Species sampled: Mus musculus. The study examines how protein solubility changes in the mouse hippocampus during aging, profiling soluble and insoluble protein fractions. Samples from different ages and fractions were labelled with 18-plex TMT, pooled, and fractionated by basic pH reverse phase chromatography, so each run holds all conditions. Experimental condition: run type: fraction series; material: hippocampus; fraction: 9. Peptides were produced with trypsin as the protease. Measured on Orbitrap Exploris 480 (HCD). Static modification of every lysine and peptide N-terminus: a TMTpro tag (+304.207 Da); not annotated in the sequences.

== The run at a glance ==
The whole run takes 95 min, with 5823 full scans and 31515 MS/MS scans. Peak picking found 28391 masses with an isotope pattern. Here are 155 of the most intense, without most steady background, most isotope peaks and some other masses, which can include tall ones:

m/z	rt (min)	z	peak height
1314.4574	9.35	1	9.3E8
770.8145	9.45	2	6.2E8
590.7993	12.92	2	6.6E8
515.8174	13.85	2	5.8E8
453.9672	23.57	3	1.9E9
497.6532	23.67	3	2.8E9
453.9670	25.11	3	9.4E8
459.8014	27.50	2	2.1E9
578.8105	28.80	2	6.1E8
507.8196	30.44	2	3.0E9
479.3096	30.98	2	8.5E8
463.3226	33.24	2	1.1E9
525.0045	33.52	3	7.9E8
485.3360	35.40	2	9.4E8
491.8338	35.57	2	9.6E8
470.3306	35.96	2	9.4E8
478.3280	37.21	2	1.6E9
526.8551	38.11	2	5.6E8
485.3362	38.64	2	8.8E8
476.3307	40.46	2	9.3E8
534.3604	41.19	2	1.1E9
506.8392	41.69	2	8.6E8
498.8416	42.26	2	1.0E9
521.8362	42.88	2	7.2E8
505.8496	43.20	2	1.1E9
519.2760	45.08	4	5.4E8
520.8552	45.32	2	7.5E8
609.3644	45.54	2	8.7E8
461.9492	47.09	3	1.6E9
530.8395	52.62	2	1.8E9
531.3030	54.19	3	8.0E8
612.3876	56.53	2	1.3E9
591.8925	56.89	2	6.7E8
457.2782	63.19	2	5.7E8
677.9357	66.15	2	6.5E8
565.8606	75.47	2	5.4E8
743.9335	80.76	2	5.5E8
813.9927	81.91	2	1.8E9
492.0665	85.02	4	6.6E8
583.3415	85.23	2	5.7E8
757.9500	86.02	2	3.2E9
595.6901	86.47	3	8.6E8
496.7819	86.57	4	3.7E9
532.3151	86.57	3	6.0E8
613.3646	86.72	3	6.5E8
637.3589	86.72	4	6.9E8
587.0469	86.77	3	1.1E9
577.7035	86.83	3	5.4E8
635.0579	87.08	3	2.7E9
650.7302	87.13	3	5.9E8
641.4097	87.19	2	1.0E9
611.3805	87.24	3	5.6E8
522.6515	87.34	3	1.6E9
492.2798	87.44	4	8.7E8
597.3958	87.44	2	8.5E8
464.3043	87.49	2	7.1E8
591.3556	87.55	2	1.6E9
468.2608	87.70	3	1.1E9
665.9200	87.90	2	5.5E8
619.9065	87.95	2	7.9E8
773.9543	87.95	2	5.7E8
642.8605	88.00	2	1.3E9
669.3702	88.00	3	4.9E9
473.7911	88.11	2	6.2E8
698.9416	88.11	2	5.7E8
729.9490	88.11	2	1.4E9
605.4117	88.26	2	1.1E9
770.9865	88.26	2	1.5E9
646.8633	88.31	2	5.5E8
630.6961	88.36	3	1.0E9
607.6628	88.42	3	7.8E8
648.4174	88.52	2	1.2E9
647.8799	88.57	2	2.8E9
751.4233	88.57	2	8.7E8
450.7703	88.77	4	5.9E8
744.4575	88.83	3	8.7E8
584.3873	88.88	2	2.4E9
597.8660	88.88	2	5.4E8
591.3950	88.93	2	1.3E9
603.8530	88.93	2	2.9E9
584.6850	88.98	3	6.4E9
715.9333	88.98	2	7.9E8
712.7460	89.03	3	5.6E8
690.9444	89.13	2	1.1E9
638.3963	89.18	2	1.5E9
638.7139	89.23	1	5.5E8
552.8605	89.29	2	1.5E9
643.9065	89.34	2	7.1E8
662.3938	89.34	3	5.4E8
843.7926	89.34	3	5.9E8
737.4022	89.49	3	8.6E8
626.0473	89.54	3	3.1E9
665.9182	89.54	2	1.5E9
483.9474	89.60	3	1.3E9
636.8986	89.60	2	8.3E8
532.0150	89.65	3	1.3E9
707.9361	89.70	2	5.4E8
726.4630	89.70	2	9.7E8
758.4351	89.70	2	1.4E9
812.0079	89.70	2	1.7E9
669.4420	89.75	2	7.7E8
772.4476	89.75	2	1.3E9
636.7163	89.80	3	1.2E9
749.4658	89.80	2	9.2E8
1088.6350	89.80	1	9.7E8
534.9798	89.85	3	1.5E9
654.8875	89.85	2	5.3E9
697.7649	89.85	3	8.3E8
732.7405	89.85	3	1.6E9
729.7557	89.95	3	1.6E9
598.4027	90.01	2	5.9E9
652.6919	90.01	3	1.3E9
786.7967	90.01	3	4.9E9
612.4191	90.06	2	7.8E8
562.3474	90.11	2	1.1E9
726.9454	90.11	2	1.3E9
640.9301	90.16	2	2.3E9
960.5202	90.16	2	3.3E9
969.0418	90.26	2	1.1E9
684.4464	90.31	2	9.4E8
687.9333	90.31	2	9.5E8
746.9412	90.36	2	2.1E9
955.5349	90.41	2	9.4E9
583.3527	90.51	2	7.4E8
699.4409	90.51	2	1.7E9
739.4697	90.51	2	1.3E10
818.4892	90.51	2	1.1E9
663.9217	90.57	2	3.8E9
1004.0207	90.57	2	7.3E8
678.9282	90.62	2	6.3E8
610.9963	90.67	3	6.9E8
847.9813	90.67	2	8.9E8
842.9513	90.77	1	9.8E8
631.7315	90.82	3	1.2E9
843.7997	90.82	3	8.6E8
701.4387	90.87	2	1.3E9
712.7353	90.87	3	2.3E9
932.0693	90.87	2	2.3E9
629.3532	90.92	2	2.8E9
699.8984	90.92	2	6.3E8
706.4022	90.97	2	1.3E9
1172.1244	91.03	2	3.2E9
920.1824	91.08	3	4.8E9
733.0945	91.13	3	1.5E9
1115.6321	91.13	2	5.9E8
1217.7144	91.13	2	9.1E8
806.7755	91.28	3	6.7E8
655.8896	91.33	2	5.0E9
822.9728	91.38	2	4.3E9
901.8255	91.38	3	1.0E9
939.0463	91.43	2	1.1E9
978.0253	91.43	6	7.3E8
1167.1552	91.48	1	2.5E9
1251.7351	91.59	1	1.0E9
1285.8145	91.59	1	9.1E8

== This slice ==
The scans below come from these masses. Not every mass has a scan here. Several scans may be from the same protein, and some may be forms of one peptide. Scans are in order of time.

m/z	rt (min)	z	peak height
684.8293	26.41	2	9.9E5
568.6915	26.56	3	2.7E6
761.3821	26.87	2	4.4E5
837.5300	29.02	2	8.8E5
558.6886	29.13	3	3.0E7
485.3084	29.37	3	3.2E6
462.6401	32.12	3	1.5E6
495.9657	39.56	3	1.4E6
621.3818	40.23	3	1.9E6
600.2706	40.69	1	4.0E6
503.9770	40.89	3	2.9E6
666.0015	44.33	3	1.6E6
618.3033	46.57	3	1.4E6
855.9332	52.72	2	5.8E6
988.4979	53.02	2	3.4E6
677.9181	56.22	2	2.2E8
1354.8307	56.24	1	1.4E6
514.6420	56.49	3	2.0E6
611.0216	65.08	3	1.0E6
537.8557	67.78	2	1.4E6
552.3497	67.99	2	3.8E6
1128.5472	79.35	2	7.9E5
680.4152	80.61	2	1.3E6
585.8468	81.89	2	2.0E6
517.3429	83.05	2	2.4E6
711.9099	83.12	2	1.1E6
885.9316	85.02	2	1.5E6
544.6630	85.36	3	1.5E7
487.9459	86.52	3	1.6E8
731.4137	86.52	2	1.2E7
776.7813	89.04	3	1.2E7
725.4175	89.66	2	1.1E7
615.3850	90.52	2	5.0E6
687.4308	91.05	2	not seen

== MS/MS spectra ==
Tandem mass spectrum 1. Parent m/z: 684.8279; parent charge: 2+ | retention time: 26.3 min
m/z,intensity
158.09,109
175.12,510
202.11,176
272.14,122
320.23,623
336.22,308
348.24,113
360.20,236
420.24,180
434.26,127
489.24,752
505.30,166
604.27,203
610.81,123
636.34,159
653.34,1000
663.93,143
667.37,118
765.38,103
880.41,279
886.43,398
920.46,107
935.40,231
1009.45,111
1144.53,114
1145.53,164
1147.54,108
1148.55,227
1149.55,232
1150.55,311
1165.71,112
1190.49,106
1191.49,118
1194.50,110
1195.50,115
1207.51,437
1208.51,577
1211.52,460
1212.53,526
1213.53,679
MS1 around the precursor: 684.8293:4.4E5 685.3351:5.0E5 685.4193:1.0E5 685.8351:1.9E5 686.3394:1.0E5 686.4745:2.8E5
Sequence: EAMEDEANR 99%
Identified fragments: y1-NH3 (158.09), y1 (175.12), y2-NH3 (272.14), y3 (360.20), b1 (434.26), y4 (489.24), b2 (505.30), y5 (604.27), b3 (636.34), b4 (765.38), b5 (880.41), y8 (935.40), b6 (1009.45)

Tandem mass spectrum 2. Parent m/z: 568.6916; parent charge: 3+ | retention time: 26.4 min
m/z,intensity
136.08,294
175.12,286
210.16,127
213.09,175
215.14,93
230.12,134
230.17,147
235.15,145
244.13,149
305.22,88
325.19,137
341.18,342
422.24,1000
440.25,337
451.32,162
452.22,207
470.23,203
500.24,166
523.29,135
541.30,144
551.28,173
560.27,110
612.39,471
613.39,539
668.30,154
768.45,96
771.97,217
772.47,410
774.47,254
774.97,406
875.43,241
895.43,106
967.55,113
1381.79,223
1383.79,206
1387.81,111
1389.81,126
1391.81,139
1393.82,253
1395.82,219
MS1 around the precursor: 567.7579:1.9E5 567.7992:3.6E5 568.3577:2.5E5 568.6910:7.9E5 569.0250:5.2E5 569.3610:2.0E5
Sequence: KAQSTEK 90%
Identified fragments: cleaved tag (305.22), y1 (451.32), y4 (768.45), y6 (967.55)

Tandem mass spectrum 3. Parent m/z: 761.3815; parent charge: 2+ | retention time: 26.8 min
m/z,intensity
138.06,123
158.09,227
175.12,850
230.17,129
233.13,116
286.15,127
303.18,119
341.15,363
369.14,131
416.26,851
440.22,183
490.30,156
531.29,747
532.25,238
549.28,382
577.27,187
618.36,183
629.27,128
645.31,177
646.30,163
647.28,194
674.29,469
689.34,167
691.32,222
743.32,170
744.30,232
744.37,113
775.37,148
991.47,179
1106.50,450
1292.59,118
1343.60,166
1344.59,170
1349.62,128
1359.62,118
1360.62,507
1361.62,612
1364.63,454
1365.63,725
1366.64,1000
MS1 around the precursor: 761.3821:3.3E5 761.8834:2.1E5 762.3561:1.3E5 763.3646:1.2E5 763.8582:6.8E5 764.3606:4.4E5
Sequence: GQQEEDDLQR 99%
Identified fragments: y1-NH3 (158.09), y1 (175.12), y2-NH3 (286.15), y2 (303.18), y3 (416.26), b2 (490.30), y4 (531.29), b3 (618.36), y6 (775.37), b6 (991.47), b7 (1106.50)

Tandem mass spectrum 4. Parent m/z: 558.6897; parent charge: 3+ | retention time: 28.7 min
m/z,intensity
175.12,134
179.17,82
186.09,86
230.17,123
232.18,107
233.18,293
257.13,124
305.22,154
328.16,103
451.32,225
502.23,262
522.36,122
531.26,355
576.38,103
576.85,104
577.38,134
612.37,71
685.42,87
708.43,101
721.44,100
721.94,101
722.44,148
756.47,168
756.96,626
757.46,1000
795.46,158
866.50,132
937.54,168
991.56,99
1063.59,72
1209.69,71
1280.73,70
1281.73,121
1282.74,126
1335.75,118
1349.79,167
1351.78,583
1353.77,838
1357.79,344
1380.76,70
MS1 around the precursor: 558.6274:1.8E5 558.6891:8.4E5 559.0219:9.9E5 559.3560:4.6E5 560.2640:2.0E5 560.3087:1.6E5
Sequence: KAASGEAK 90%
Identified fragments: cleaved tag (305.22), y1 (451.32), y2 (522.36), b6++ (576.85), b7++ (612.37), y4 (708.43), y5 (795.46), y6 (866.50), y7 (937.54)

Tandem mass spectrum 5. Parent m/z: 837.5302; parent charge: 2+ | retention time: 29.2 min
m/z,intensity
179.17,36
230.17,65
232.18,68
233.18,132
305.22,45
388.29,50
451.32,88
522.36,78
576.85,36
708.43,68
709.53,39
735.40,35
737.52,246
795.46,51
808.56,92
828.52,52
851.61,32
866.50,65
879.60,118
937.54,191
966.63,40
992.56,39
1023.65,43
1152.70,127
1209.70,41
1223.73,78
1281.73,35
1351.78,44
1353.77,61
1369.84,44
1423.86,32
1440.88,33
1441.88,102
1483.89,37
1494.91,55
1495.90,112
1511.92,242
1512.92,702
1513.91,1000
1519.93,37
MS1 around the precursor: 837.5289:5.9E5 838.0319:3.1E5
The same neutral mass as scan 4, at another charge. Shared peaks include that scan's b6++, y1, y2, y4, y5, y6 and y7.
Sequence: KAASGEAK 90%
Identified fragments: cleaved tag (305.22), y1 (451.32), y2 (522.36), b6++ (576.85), y4 (708.43), a1 (709.53), b1 (737.52), y5 (795.46), b2 (808.56), parent-H2O++ (828.52), a3 (851.61), y6 (866.50), b3 (879.60), y7 (937.54), b4 (966.63), b5 (1023.65), b6 (1152.70), b7 (1223.73)

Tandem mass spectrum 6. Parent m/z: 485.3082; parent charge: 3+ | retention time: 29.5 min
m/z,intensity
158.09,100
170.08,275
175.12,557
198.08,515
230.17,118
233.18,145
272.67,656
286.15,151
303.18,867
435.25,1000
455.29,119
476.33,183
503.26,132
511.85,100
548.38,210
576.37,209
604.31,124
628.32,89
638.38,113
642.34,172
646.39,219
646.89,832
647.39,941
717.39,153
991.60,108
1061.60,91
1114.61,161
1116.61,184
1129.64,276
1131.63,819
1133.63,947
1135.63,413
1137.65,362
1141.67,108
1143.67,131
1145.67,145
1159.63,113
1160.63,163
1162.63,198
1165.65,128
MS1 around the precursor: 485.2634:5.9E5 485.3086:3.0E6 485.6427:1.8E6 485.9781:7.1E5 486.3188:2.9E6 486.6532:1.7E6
Sequence: KLTAEQR 99%
Identified fragments: y1-NH3 (158.09), y1 (175.12), y2-NH3 (286.15), y2 (303.18), b3++ (476.33), y4 (503.26), b4++ (511.85), b5++ (576.37), y5 (604.31), y6 (717.39)

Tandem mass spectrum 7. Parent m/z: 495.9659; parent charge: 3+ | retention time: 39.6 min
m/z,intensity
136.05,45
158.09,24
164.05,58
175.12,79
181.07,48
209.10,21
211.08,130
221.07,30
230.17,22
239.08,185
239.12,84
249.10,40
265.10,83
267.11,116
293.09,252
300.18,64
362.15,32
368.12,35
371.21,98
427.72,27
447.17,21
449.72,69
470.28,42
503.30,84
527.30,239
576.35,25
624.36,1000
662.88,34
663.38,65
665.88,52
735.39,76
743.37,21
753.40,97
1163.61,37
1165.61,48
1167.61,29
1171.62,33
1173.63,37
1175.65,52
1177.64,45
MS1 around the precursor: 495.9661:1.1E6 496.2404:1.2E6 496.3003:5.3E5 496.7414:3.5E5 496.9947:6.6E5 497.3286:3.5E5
Sequence: MKDQSLR 70%
Identified fragments: y1-NH3 (158.09), y1 (175.12), y4 (503.30)

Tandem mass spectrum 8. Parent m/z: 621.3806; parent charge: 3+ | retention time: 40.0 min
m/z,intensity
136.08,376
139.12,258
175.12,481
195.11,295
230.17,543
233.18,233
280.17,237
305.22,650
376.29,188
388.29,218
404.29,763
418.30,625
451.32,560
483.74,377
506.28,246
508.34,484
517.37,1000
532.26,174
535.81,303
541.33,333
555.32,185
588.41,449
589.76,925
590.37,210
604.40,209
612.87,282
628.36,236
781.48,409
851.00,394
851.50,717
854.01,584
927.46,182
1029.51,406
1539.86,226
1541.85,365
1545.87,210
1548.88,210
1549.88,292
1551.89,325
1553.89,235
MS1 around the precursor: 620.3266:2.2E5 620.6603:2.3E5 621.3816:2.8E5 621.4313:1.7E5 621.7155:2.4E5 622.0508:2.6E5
Sequence: KTQDSSVGK 90%
Identified fragments: cleaved tag (305.22), y1 (451.32), y2 (508.34), b4++ (541.33), b6++ (628.36), y5 (781.48)

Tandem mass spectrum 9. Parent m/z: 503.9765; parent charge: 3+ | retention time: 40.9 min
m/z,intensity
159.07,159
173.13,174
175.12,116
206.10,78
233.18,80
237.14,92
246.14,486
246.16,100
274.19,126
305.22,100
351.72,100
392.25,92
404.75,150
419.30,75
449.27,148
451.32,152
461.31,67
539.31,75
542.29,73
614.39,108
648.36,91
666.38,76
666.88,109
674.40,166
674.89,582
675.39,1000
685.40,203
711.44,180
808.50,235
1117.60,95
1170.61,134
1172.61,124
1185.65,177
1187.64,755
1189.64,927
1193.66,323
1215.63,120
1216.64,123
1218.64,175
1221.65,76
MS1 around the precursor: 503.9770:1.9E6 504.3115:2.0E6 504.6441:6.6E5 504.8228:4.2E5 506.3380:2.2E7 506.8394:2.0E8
Sequence: SGPRPPYK 99%
Identified fragments: cleaved tag (305.22), b4++ (351.72), b1 (392.25), y4++ (404.75), b2 (449.27), y1 (451.32), y2 (614.39), b4-NH3 (685.40), y3 (711.44), y4 (808.50)

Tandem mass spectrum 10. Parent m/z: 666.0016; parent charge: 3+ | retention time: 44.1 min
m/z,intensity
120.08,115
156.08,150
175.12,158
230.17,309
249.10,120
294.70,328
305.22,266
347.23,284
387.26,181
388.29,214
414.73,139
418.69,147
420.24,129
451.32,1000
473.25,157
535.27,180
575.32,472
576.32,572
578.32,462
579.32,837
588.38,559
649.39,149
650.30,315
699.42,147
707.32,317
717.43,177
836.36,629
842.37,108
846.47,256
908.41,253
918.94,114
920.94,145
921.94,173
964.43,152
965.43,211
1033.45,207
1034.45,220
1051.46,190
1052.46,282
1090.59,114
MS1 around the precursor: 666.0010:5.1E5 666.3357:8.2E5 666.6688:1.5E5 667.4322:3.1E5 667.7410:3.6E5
Sequence: DDDGEAGSVEEHK 99%
Identified fragments: y2++ (294.70), cleaved tag (305.22), y4-H2O++ (414.73), b1 (420.24), y1 (451.32), b2 (535.27), y2 (588.38), b3 (650.30), y3-H2O (699.42), b4 (707.32), y3 (717.43), b5 (836.36), y4 (846.47), b7 (964.43), b8-H2O (1033.45), b8-H2O isotope (1034.45), b8 (1051.46)

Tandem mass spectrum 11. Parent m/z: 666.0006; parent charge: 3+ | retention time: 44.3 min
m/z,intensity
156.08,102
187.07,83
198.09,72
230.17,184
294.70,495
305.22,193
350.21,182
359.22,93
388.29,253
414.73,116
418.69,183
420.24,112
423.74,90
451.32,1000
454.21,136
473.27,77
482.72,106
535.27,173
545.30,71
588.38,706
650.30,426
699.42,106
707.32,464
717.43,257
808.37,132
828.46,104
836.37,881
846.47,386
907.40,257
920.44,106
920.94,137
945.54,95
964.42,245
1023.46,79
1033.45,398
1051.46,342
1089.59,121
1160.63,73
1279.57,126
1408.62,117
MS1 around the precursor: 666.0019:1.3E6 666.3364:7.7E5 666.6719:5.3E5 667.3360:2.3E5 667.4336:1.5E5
Same precursor as scan 10 and at about the same time. Recurring here: scan 10's b5, b7, b8, y1, y2, y2++, y3 and y4.
Sequence: DDDGEAGSVEEHK 99%
Identified fragments: int. GE (187.07), y2++ (294.70), cleaved tag (305.22), y3-H2O++ (350.21), y3++ (359.22), y4-H2O++ (414.73), b1 (420.24), y4++ (423.74), y1 (451.32), y5++ (473.27), b2 (535.27), y7++ (545.30), y2 (588.38), b3 (650.30), y3-H2O (699.42), b4 (707.32), y3 (717.43), a5 (808.37), y4-H2O (828.46), b5 (836.37), y4 (846.47), b6 (907.40), y5 (945.54), b7 (964.42), a8 (1023.46), b8-H2O (1033.45), b8 (1051.46), y7 (1089.59), y8 (1160.63), b10 (1279.57), b11 (1408.62)

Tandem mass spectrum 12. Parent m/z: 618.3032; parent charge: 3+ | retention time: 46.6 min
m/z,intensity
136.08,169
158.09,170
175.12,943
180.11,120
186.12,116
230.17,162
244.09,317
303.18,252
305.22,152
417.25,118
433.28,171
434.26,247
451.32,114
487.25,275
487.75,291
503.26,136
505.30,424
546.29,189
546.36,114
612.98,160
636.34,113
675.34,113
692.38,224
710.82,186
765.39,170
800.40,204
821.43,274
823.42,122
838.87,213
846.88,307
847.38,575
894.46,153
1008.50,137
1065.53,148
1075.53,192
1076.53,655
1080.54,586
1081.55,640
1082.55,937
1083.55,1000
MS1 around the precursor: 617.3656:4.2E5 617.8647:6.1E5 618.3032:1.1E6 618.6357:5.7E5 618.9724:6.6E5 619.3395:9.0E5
Compared with scan 1, the neutral mass is about 484.25 Da heavier. Shared peaks include scan 1's b1, b2, b3, b4 and y1.
Sequence: EAMEDEANRAEAGR 95%
Identified fragments: y1-NH3 (158.09), y1 (175.12), y3 (303.18), cleaved tag (305.22), b1 (434.26), y9++ (487.25), y9++ isotope (487.75), y5 (503.26), b2 (505.30), b3 (636.34), b4 (765.39)

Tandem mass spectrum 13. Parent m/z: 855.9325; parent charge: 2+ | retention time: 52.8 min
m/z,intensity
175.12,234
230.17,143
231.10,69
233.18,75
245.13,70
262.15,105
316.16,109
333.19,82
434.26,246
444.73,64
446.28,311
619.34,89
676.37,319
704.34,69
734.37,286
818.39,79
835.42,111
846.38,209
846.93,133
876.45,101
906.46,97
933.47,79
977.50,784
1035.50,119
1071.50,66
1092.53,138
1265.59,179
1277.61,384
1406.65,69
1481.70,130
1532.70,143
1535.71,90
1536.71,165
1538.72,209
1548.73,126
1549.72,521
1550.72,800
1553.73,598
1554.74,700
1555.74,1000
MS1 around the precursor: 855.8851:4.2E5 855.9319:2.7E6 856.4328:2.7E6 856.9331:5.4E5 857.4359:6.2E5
Sequence: EGQDTAETEIASR 99%
Identified fragments: y1 (175.12), int. ET (231.10), y2-NH3 (245.13), y2 (262.15), y3-NH3 (316.16), y3 (333.19), b1 (434.26), y4 (446.28), b3 (619.34), y6 (676.37), b4 (734.37), b5-NH3 (818.39), b5 (835.42), parent-H2O++ (846.93), y8 (876.45), b6 (906.46), y9 (977.50), b7 (1035.50), y10 (1092.53), b9 (1265.59), y12 (1277.61)

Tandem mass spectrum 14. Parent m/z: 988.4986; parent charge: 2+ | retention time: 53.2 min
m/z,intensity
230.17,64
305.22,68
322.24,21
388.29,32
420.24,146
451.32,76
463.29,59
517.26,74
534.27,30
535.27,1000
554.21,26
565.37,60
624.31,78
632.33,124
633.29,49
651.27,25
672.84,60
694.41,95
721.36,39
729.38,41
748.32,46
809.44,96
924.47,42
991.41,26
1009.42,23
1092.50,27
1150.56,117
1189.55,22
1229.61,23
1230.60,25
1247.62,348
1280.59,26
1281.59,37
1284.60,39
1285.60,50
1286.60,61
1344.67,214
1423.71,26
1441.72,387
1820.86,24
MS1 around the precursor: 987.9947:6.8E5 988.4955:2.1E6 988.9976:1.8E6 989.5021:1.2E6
Sequence: DDPPPPEDDENK 99%
Identified fragments: cleaved tag (305.22), b1 (420.24), y1 (451.32), b2-H2O (517.26), b2 (535.27), int. PPEDD (554.21), y2 (565.37), y8++ (624.31), b3 (632.33), int. PPPPED (633.29), int. PPPEDD (651.27), y9++ (672.84), y3 (694.41), y10++ (721.36), b4 (729.38), y4 (809.44), y5 (924.47), y7 (1150.56), y8-H2O (1229.61), y8-H2O isotope (1230.60), y8 (1247.62), y9 (1344.67), y10-H2O (1423.71), y10 (1441.72)

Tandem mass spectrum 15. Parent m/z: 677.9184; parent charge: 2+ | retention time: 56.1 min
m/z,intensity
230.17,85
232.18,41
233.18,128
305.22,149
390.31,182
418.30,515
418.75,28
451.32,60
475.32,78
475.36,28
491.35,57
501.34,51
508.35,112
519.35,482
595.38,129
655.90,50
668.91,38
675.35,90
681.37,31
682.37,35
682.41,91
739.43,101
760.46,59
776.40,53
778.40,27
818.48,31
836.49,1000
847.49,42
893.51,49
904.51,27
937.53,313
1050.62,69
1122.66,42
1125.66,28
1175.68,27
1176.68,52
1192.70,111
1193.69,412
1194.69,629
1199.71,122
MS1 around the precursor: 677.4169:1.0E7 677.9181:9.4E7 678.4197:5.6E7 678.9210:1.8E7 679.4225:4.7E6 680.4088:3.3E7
Sequence: LTPGSSGK 99%
Identified fragments: cleaved tag (305.22), a1 (390.31), b1 (418.30), y6++ (418.75), y1 (451.32), a2 (491.35), b2-H2O (501.34), y2 (508.35), b2 (519.35), y3 (595.38), parent-H2O++ (668.91), y4 (682.41), y5 (739.43), b5 (760.46), y6-H2O (818.48), y6 (836.49), b6 (847.49), b7 (904.51), y7 (937.53)

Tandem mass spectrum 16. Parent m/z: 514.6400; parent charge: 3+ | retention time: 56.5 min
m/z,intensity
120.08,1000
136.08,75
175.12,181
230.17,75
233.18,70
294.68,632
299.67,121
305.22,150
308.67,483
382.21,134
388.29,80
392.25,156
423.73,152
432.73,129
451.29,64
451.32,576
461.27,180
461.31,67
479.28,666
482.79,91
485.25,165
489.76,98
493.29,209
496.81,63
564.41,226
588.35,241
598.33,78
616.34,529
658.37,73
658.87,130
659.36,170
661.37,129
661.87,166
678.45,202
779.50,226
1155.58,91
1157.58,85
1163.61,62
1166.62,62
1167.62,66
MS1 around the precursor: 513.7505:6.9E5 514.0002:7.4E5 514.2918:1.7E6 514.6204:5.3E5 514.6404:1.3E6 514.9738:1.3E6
Sequence: SSHFTNIK 99%
Identified fragments: imm F (120.08), b3-H2O++ (299.67), cleaved tag (305.22), b3++ (308.67), b4++ (382.21), b1 (392.25), b5-H2O++ (423.73), b5++ (432.73), a2 (451.29), y1 (451.32), b2-H2O (461.27), b2 (479.28), b6++ (489.76), y2 (564.41), a3 (588.35), b3-H2O (598.33), b3 (616.34), y3 (678.45), y4 (779.50)

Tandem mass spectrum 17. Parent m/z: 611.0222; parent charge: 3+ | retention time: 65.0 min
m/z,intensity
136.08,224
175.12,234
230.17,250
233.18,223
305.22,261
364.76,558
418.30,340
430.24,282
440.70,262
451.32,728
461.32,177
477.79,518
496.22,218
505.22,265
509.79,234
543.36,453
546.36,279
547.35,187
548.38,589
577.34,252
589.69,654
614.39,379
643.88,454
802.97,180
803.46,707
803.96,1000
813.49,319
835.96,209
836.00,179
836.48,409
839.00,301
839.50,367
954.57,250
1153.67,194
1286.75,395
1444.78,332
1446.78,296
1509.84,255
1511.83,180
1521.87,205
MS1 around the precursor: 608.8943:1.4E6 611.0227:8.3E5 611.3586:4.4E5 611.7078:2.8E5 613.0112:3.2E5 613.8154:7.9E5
Sequence: RVPVM(ox)DAQYK 90%
Identified fragments: imm Y (136.08), cleaved tag (305.22), y1 (451.32), b1 (461.32), b6++ (509.79), b2-NH3 (543.36), parent-CH4SO+++ (589.69), y2 (614.39), y4 (813.49), b6-CH4SO (954.57), b8-CH4SO (1153.67)

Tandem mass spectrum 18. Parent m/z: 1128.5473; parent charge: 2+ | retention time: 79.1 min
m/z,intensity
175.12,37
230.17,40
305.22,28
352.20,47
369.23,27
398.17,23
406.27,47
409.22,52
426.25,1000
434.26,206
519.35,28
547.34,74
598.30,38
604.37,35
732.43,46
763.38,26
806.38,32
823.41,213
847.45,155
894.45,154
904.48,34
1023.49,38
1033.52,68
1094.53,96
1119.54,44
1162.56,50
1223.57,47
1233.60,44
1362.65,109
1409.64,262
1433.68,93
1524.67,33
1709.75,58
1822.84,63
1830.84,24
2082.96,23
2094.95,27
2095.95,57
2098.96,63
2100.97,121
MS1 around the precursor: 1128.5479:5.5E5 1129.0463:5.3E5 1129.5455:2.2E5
Sequence: ELGQDGEEAEAPGAGDGPPR 99%
Identified fragments: y1 (175.12), cleaved tag (305.22), y3-NH3 (352.20), y3 (369.23), int. PGAGD (398.17), a1 (406.27), y4-NH3 (409.22), y4 (426.25), b1 (434.26), a2 (519.35), b2 (547.34), y6 (598.30), b3 (604.37), b4 (732.43), y9-NH3 (806.38), y9 (823.41), b5 (847.45), y10 (894.45), b6 (904.48), y11 (1023.49), b7 (1033.52), y12 (1094.53), parent-H2O++ (1119.54), b8 (1162.56), y13 (1223.57), b9 (1233.60), b10 (1362.65), y15 (1409.64), b11 (1433.68), y16 (1524.67), y18 (1709.75), y19 (1822.84), b16 (1830.84)

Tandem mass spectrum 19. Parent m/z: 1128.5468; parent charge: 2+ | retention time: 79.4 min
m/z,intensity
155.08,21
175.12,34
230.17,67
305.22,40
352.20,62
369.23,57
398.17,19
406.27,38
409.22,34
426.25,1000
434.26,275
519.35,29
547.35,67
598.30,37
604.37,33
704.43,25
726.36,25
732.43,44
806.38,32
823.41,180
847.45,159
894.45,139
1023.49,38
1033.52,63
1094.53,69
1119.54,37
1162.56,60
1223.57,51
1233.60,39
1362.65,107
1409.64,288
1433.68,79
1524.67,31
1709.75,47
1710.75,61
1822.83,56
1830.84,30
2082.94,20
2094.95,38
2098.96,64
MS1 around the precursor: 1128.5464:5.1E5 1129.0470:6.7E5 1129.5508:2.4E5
The same precursor as scan 18 and at about the same time. Shared peaks include scan 18's y10, y11, y12, y13, y15, y16, y18 and y19.
Sequence: ELGQDGEEAEAPGAGDGPPR 99%
Identified fragments: int. PG (155.08), y1 (175.12), cleaved tag (305.22), y3-NH3 (352.20), y3 (369.23), int. PGAGD (398.17), a1 (406.27), y4-NH3 (409.22), y4 (426.25), b1 (434.26), a2 (519.35), b2 (547.35), y6 (598.30), b3 (604.37), a4 (704.43), y8 (726.36), b4 (732.43), y9-NH3 (806.38), y9 (823.41), b5 (847.45), y10 (894.45), y11 (1023.49), b7 (1033.52), y12 (1094.53), parent-H2O++ (1119.54), b8 (1162.56), y13 (1223.57), b9 (1233.60), b10 (1362.65), y15 (1409.64), b11 (1433.68), y16 (1524.67), y18 (1709.75), y18 isotope (1710.75), y19 (1822.83), b16 (1830.84)

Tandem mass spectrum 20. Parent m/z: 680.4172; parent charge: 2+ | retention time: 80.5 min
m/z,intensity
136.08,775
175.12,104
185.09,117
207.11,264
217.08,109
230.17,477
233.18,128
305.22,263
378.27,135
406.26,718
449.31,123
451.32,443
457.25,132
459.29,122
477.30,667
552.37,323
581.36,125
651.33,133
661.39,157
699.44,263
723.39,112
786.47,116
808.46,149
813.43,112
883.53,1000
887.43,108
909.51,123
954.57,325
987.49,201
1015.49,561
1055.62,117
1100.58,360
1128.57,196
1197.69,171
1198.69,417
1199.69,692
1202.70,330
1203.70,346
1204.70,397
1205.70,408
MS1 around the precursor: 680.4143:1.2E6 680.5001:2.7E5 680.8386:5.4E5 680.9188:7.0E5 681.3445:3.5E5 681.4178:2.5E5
Sequence: TAPSFTK 99%
Identified fragments: cleaved tag (305.22), a1 (378.27), b1 (406.26), a2 (449.31), y1 (451.32), b2-H2O (459.29), b2 (477.30), y2 (552.37), b4 (661.39), y3 (699.44), y4 (786.47), b5 (808.46), y5 (883.53), b6 (909.51), y6 (954.57)

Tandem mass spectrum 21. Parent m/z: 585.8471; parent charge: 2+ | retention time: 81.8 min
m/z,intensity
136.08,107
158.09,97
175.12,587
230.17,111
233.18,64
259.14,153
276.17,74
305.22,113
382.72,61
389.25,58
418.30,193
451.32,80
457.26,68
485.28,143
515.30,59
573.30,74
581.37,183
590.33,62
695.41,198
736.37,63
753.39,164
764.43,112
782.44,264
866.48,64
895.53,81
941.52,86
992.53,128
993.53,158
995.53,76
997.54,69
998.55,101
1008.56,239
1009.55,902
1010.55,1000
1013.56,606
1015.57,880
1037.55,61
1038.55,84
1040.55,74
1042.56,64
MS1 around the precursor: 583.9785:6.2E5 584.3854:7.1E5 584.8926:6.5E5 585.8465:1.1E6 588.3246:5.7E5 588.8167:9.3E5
Sequence: LYNSLTR 99%
Identified fragments: imm Y (136.08), y1-NH3 (158.09), y1 (175.12), y2-NH3 (259.14), y2 (276.17), cleaved tag (305.22), y3 (389.25), b1 (418.30), y5-NH3 (573.30), b2 (581.37), y5 (590.33), b3 (695.41), y6-NH3 (736.37), y6 (753.39), b4-H2O (764.43), b4 (782.44), b5 (895.53)

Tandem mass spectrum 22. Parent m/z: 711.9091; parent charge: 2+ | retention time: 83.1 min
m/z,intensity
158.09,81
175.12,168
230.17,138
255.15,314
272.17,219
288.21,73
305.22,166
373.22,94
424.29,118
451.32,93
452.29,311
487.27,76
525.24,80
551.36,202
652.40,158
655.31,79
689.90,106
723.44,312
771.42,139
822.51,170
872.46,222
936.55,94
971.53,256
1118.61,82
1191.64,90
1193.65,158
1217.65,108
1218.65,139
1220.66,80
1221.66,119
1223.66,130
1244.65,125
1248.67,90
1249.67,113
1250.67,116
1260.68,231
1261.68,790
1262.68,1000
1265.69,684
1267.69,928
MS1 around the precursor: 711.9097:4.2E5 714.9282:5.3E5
Sequence: FVTAVNNTPR 99%
Identified fragments: y1-NH3 (158.09), y1 (175.12), y2-NH3 (255.15), y2 (272.17), cleaved tag (305.22), y3 (373.22), a1 (424.29), b1 (452.29), y4 (487.27), b2 (551.36), b3 (652.40), b4 (723.44), y7 (771.42), b5 (822.51), y8 (872.46), b6 (936.55), y9 (971.53)

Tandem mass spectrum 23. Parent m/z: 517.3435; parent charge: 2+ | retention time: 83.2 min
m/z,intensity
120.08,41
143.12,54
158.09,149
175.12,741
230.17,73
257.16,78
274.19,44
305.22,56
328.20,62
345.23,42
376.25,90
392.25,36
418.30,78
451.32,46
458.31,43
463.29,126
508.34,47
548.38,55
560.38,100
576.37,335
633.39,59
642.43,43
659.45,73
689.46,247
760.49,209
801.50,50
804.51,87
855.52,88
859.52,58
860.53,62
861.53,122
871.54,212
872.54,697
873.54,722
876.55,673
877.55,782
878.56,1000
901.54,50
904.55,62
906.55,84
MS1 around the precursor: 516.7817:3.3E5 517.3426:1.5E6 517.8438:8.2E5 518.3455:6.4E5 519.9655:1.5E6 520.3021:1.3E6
Sequence: SALLAVR 95%
Identified fragments: y1-NH3 (158.09), y1 (175.12), y2-NH3 (257.16), y2 (274.19), cleaved tag (305.22), y3-NH3 (328.20), y3 (345.23), b1 (392.25), y4 (458.31), b2 (463.29), parent-H2O++ (508.34), a3 (548.38), b3 (576.37), y6 (642.43), b4 (689.46), b5 (760.49)

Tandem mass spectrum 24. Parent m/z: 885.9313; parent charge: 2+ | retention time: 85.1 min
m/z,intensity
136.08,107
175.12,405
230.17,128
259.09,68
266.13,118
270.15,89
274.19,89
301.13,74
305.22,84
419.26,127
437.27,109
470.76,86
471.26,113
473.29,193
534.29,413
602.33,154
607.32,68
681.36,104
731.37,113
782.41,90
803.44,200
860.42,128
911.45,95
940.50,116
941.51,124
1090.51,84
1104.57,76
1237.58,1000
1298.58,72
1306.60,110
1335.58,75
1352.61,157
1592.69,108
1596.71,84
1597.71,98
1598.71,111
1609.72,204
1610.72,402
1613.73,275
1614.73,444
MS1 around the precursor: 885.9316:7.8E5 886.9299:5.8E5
Sequence: NDFTEEEEAQVR 99%
Identified fragments: y1 (175.12), int. EE (259.09), y2 (274.19), cleaved tag (305.22), b1 (419.26), y4 (473.29), b2 (534.29), y5 (602.33), b3 (681.36), y6 (731.37), b4 (782.41), y7 (860.42), b5 (911.45), y9 (1090.51), y10 (1237.58), b8 (1298.58), y11-NH3 (1335.58), y11 (1352.61)

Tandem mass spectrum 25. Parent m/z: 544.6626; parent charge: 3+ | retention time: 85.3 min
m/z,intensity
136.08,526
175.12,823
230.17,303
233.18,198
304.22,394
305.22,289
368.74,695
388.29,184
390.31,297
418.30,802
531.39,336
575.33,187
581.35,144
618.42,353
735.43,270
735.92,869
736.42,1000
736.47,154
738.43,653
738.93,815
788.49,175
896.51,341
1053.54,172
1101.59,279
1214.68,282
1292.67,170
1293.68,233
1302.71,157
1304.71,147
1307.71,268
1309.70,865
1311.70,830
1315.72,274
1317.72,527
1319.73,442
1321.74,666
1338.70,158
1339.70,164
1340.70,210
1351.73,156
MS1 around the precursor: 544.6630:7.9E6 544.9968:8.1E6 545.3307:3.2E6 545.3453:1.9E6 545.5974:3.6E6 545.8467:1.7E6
Sequence: ILSYDEKR 99%
Identified fragments: imm Y (136.08), y1 (175.12), y2++ (304.22), cleaved tag (305.22), y3++ (368.74), a1 (390.31), b1 (418.30), b2 (531.39), b3 (618.42), y3 (736.47), b5 (896.51), y6 (1101.59), y7 (1214.68)

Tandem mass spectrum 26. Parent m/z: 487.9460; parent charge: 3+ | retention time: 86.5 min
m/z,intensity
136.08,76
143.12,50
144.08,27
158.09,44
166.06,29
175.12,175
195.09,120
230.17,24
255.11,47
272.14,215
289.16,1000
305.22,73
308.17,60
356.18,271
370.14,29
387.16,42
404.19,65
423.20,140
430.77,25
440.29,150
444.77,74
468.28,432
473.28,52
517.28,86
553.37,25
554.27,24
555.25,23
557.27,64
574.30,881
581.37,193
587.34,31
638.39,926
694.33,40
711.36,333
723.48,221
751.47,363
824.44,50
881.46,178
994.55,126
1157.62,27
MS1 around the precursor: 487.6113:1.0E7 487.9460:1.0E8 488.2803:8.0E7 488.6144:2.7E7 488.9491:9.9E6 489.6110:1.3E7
Sequence: YLGLHGLDNR 99%
Identified fragments: imm Y (136.08), y1-NH3 (158.09), y1 (175.12), int. HG (195.09), y2-NH3 (272.14), y2 (289.16), cleaved tag (305.22), int. GLH (308.17), y6++ (356.18), y3-NH3 (387.16), y3 (404.19), int. HGLD (423.20), a1 (440.29), b5++ (444.77), b1 (468.28), b6++ (473.28), y4 (517.28), a2 (553.37), y5-NH3 (557.27), y5 (574.30), b2 (581.37), b8++ (587.34), b3 (638.39), y6-NH3 (694.33), y6 (711.36), a4 (723.48), b4 (751.47), y7 (824.44), y8 (881.46), y9 (994.55)

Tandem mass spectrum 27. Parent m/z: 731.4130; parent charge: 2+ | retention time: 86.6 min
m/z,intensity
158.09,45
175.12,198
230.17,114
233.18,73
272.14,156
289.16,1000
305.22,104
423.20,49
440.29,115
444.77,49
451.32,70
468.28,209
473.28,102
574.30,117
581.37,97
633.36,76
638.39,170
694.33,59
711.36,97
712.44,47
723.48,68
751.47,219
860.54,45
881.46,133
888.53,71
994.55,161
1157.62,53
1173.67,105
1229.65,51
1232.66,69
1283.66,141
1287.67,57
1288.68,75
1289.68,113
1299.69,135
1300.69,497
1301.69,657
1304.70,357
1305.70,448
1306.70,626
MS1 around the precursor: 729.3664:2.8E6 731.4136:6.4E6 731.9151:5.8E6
The same neutral mass as scan 26, at another charge and at about the same time. The peaks in common include that scan's b5++, b6++, y1, y2, y5, y6, y8 and y9.
Sequence: YLGLHGLDNR 99%
Identified fragments: y1-NH3 (158.09), y1 (175.12), y2-NH3 (272.14), y2 (289.16), cleaved tag (305.22), int. HGLD (423.20), a1 (440.29), b5++ (444.77), b1 (468.28), b6++ (473.28), y5 (574.30), b2 (581.37), b3 (638.39), y6-NH3 (694.33), y6 (711.36), a4 (723.48), b4 (751.47), a5 (860.54), y8 (881.46), b5 (888.53), y9 (994.55), b8 (1173.67)

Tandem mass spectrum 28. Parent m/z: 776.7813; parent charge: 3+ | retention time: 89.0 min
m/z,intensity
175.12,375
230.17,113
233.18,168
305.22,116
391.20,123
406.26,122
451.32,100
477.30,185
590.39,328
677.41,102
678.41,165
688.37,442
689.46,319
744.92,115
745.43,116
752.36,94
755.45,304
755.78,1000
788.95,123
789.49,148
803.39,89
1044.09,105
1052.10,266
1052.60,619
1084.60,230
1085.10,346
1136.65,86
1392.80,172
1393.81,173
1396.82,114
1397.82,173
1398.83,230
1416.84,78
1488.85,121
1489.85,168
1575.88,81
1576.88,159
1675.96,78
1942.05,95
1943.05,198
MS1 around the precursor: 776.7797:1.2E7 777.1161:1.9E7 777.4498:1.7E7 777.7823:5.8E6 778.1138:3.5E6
Sequence: TALVSPGKVDLM(ox)TSER 90%
Identified fragments: y1 (175.12), cleaved tag (305.22), y3 (391.20), b1 (406.26), b2 (477.30), b3 (590.39), y6-CH4SO (688.37), b4 (689.46), y6 (752.36), parent-CH4SO+++ (755.45), y7-CH4SO (803.39), y11-CH4SO (1488.85), y11-CH4SO isotope (1489.85), y12-CH4SO (1575.88)

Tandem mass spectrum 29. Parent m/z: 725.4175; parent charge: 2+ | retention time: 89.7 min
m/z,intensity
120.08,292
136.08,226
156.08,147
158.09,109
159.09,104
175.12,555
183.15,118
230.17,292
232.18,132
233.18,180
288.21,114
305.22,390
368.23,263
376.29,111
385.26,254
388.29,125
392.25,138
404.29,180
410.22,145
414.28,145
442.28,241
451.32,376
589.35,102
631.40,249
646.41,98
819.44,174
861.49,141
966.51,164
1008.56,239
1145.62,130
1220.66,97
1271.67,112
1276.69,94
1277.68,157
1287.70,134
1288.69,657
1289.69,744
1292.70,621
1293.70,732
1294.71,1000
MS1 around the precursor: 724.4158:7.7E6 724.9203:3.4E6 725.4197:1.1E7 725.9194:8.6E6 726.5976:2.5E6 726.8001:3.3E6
Sequence: HFTEFVPLR 99%
Identified fragments: imm F (120.08), y1-NH3 (158.09), y1 (175.12), y2 (288.21), cleaved tag (305.22), y3-NH3 (368.23), y3 (385.26), b4++ (410.22), a1 (414.28), b1 (442.28), b2 (589.35), y5 (631.40), b4 (819.44), y7 (861.49), b5 (966.51), y8 (1008.56)

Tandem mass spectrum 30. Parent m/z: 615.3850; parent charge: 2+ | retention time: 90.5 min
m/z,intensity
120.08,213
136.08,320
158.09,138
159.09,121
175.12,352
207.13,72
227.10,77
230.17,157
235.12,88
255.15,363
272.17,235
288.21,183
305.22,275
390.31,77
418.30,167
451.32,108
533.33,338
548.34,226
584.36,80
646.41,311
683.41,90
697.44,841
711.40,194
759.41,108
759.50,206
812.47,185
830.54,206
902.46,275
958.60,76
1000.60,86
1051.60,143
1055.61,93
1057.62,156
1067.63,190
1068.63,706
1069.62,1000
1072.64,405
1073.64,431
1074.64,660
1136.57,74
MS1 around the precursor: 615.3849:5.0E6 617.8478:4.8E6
Sequence: IDLLAQPR 99%
Identified fragments: y1-NH3 (158.09), y1 (175.12), y2-NH3 (255.15), y2 (272.17), cleaved tag (305.22), a1 (390.31), b1 (418.30), b2 (533.33), y5 (584.36), b3 (646.41), y6 (697.44), b4 (759.50), y7 (812.47), b5 (830.54), b6 (958.60)

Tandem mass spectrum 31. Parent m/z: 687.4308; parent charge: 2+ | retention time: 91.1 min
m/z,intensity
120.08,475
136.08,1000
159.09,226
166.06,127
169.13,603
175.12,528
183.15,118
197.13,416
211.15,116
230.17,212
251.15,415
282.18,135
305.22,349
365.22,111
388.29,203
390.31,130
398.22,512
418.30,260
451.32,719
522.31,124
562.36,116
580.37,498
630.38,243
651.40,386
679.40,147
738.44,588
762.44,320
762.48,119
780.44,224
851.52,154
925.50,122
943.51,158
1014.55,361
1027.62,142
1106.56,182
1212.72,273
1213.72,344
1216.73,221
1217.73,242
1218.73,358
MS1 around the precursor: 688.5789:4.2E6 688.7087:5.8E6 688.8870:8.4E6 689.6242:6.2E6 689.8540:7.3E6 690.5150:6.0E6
Sequence: GISSIPINLR 50%
Identified fragments: y1 (175.12), cleaved tag (305.22), b3 (562.36), b5 (762.48)

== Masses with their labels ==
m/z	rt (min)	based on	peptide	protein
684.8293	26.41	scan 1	EAMEDEANR	Magee1
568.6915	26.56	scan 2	KAQSTEK	Cep170
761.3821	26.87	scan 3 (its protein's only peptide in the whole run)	GQQEEDDLQR	Ankrd13d (rests on one peptide)
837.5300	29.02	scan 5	KAASGEAK	-
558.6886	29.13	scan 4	KAASGEAK	-
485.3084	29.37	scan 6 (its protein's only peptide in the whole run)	KLTAEQR	Prpf3 (rests on one peptide)
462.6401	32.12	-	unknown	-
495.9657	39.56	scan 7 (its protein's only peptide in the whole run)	MKDQSLR (uncertain)	Ppp1r21, if the peptide is right (rests on one peptide)
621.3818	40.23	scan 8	KTQDSSVGK	Znf638
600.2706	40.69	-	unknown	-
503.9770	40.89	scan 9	SGPRPPYK	Begain
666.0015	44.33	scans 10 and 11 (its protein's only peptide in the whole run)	DDDGEAGSVEEHK	Osbpl9 (rests on one peptide)
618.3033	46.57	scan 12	EAMEDEANRAEAGR	Magee1
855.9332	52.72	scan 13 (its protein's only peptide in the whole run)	EGQDTAETEIASR	Ppp2r5c (rests on one peptide)
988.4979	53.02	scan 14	DDPPPPEDDENK	Skp1
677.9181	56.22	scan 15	LTPGSSGK	Gprin1
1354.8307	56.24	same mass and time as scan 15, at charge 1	LTPGSSGK	Gprin1
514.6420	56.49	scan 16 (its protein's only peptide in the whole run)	SSHFTNIK	Zeb2 (rests on one peptide)
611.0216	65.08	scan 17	RVPVM(ox)DAQYK	Syne1
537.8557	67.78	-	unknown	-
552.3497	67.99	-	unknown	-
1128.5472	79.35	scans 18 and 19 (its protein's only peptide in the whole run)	ELGQDGEEAEAPGAGDGPPR	Nelfe (rests on one peptide)
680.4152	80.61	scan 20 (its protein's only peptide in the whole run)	TAPSFTK	Scyl3 (rests on one peptide)
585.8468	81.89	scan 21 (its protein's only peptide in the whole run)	LYNSLTR	Cars1 (rests on one peptide)
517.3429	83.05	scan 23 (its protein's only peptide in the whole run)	SALLAVR	Cnnm3 (rests on one peptide)
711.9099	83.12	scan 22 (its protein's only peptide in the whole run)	FVTAVNNTPR	Dennd5a (rests on one peptide)
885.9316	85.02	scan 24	NDFTEEEEAQVR	Skp1
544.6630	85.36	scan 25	ILSYDEKR	Dpp6
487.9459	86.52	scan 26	YLGLHGLDNR	Dpp6
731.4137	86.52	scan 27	YLGLHGLDNR	Dpp6
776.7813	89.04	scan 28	TALVSPGKVDLM(ox)TSER	Gprin1
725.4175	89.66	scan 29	HFTEFVPLR	Atp6v1a
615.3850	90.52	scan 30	IDLLAQPR	Cep170
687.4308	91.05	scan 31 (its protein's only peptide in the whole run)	GISSIPINLR (only a guess)	Dnm3, if the peptide is right (rests on one peptide)

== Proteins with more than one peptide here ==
- Scans 1 and 12: 2 peptides of Melanoma-associated antigen E1 (Magee1, Q6PCZ4). These scans cover residues 896-909 of its 918 residues.
- Scans 2 and 30: 2 peptides of Centrosomal protein of 170 kDa (Cep170, Q6A065). These scans cover residues 409-415 and 1137-1144 of its 1588 residues.
- Scans 14 and 24: 2 peptides of S-phase kinase-associated protein 1 (Skp1, Q9WTX5). These scans cover residues 67-78 and 143-154 of its 163 residues.
- Scans 15 and 28: 2 peptides of G protein-regulated inducer of neurite outgrowth 1 (Gprin1, Q3UNH4). These scans cover residues 255-262 and 515-530 of its 932 residues.
- Scans 25, 26 and 27: 2 peptides of A-type potassium channel modulatory protein DPP6 (Dpp6, Q9Z218). These scans cover residues 429-436 and 695-704 of its 804 residues.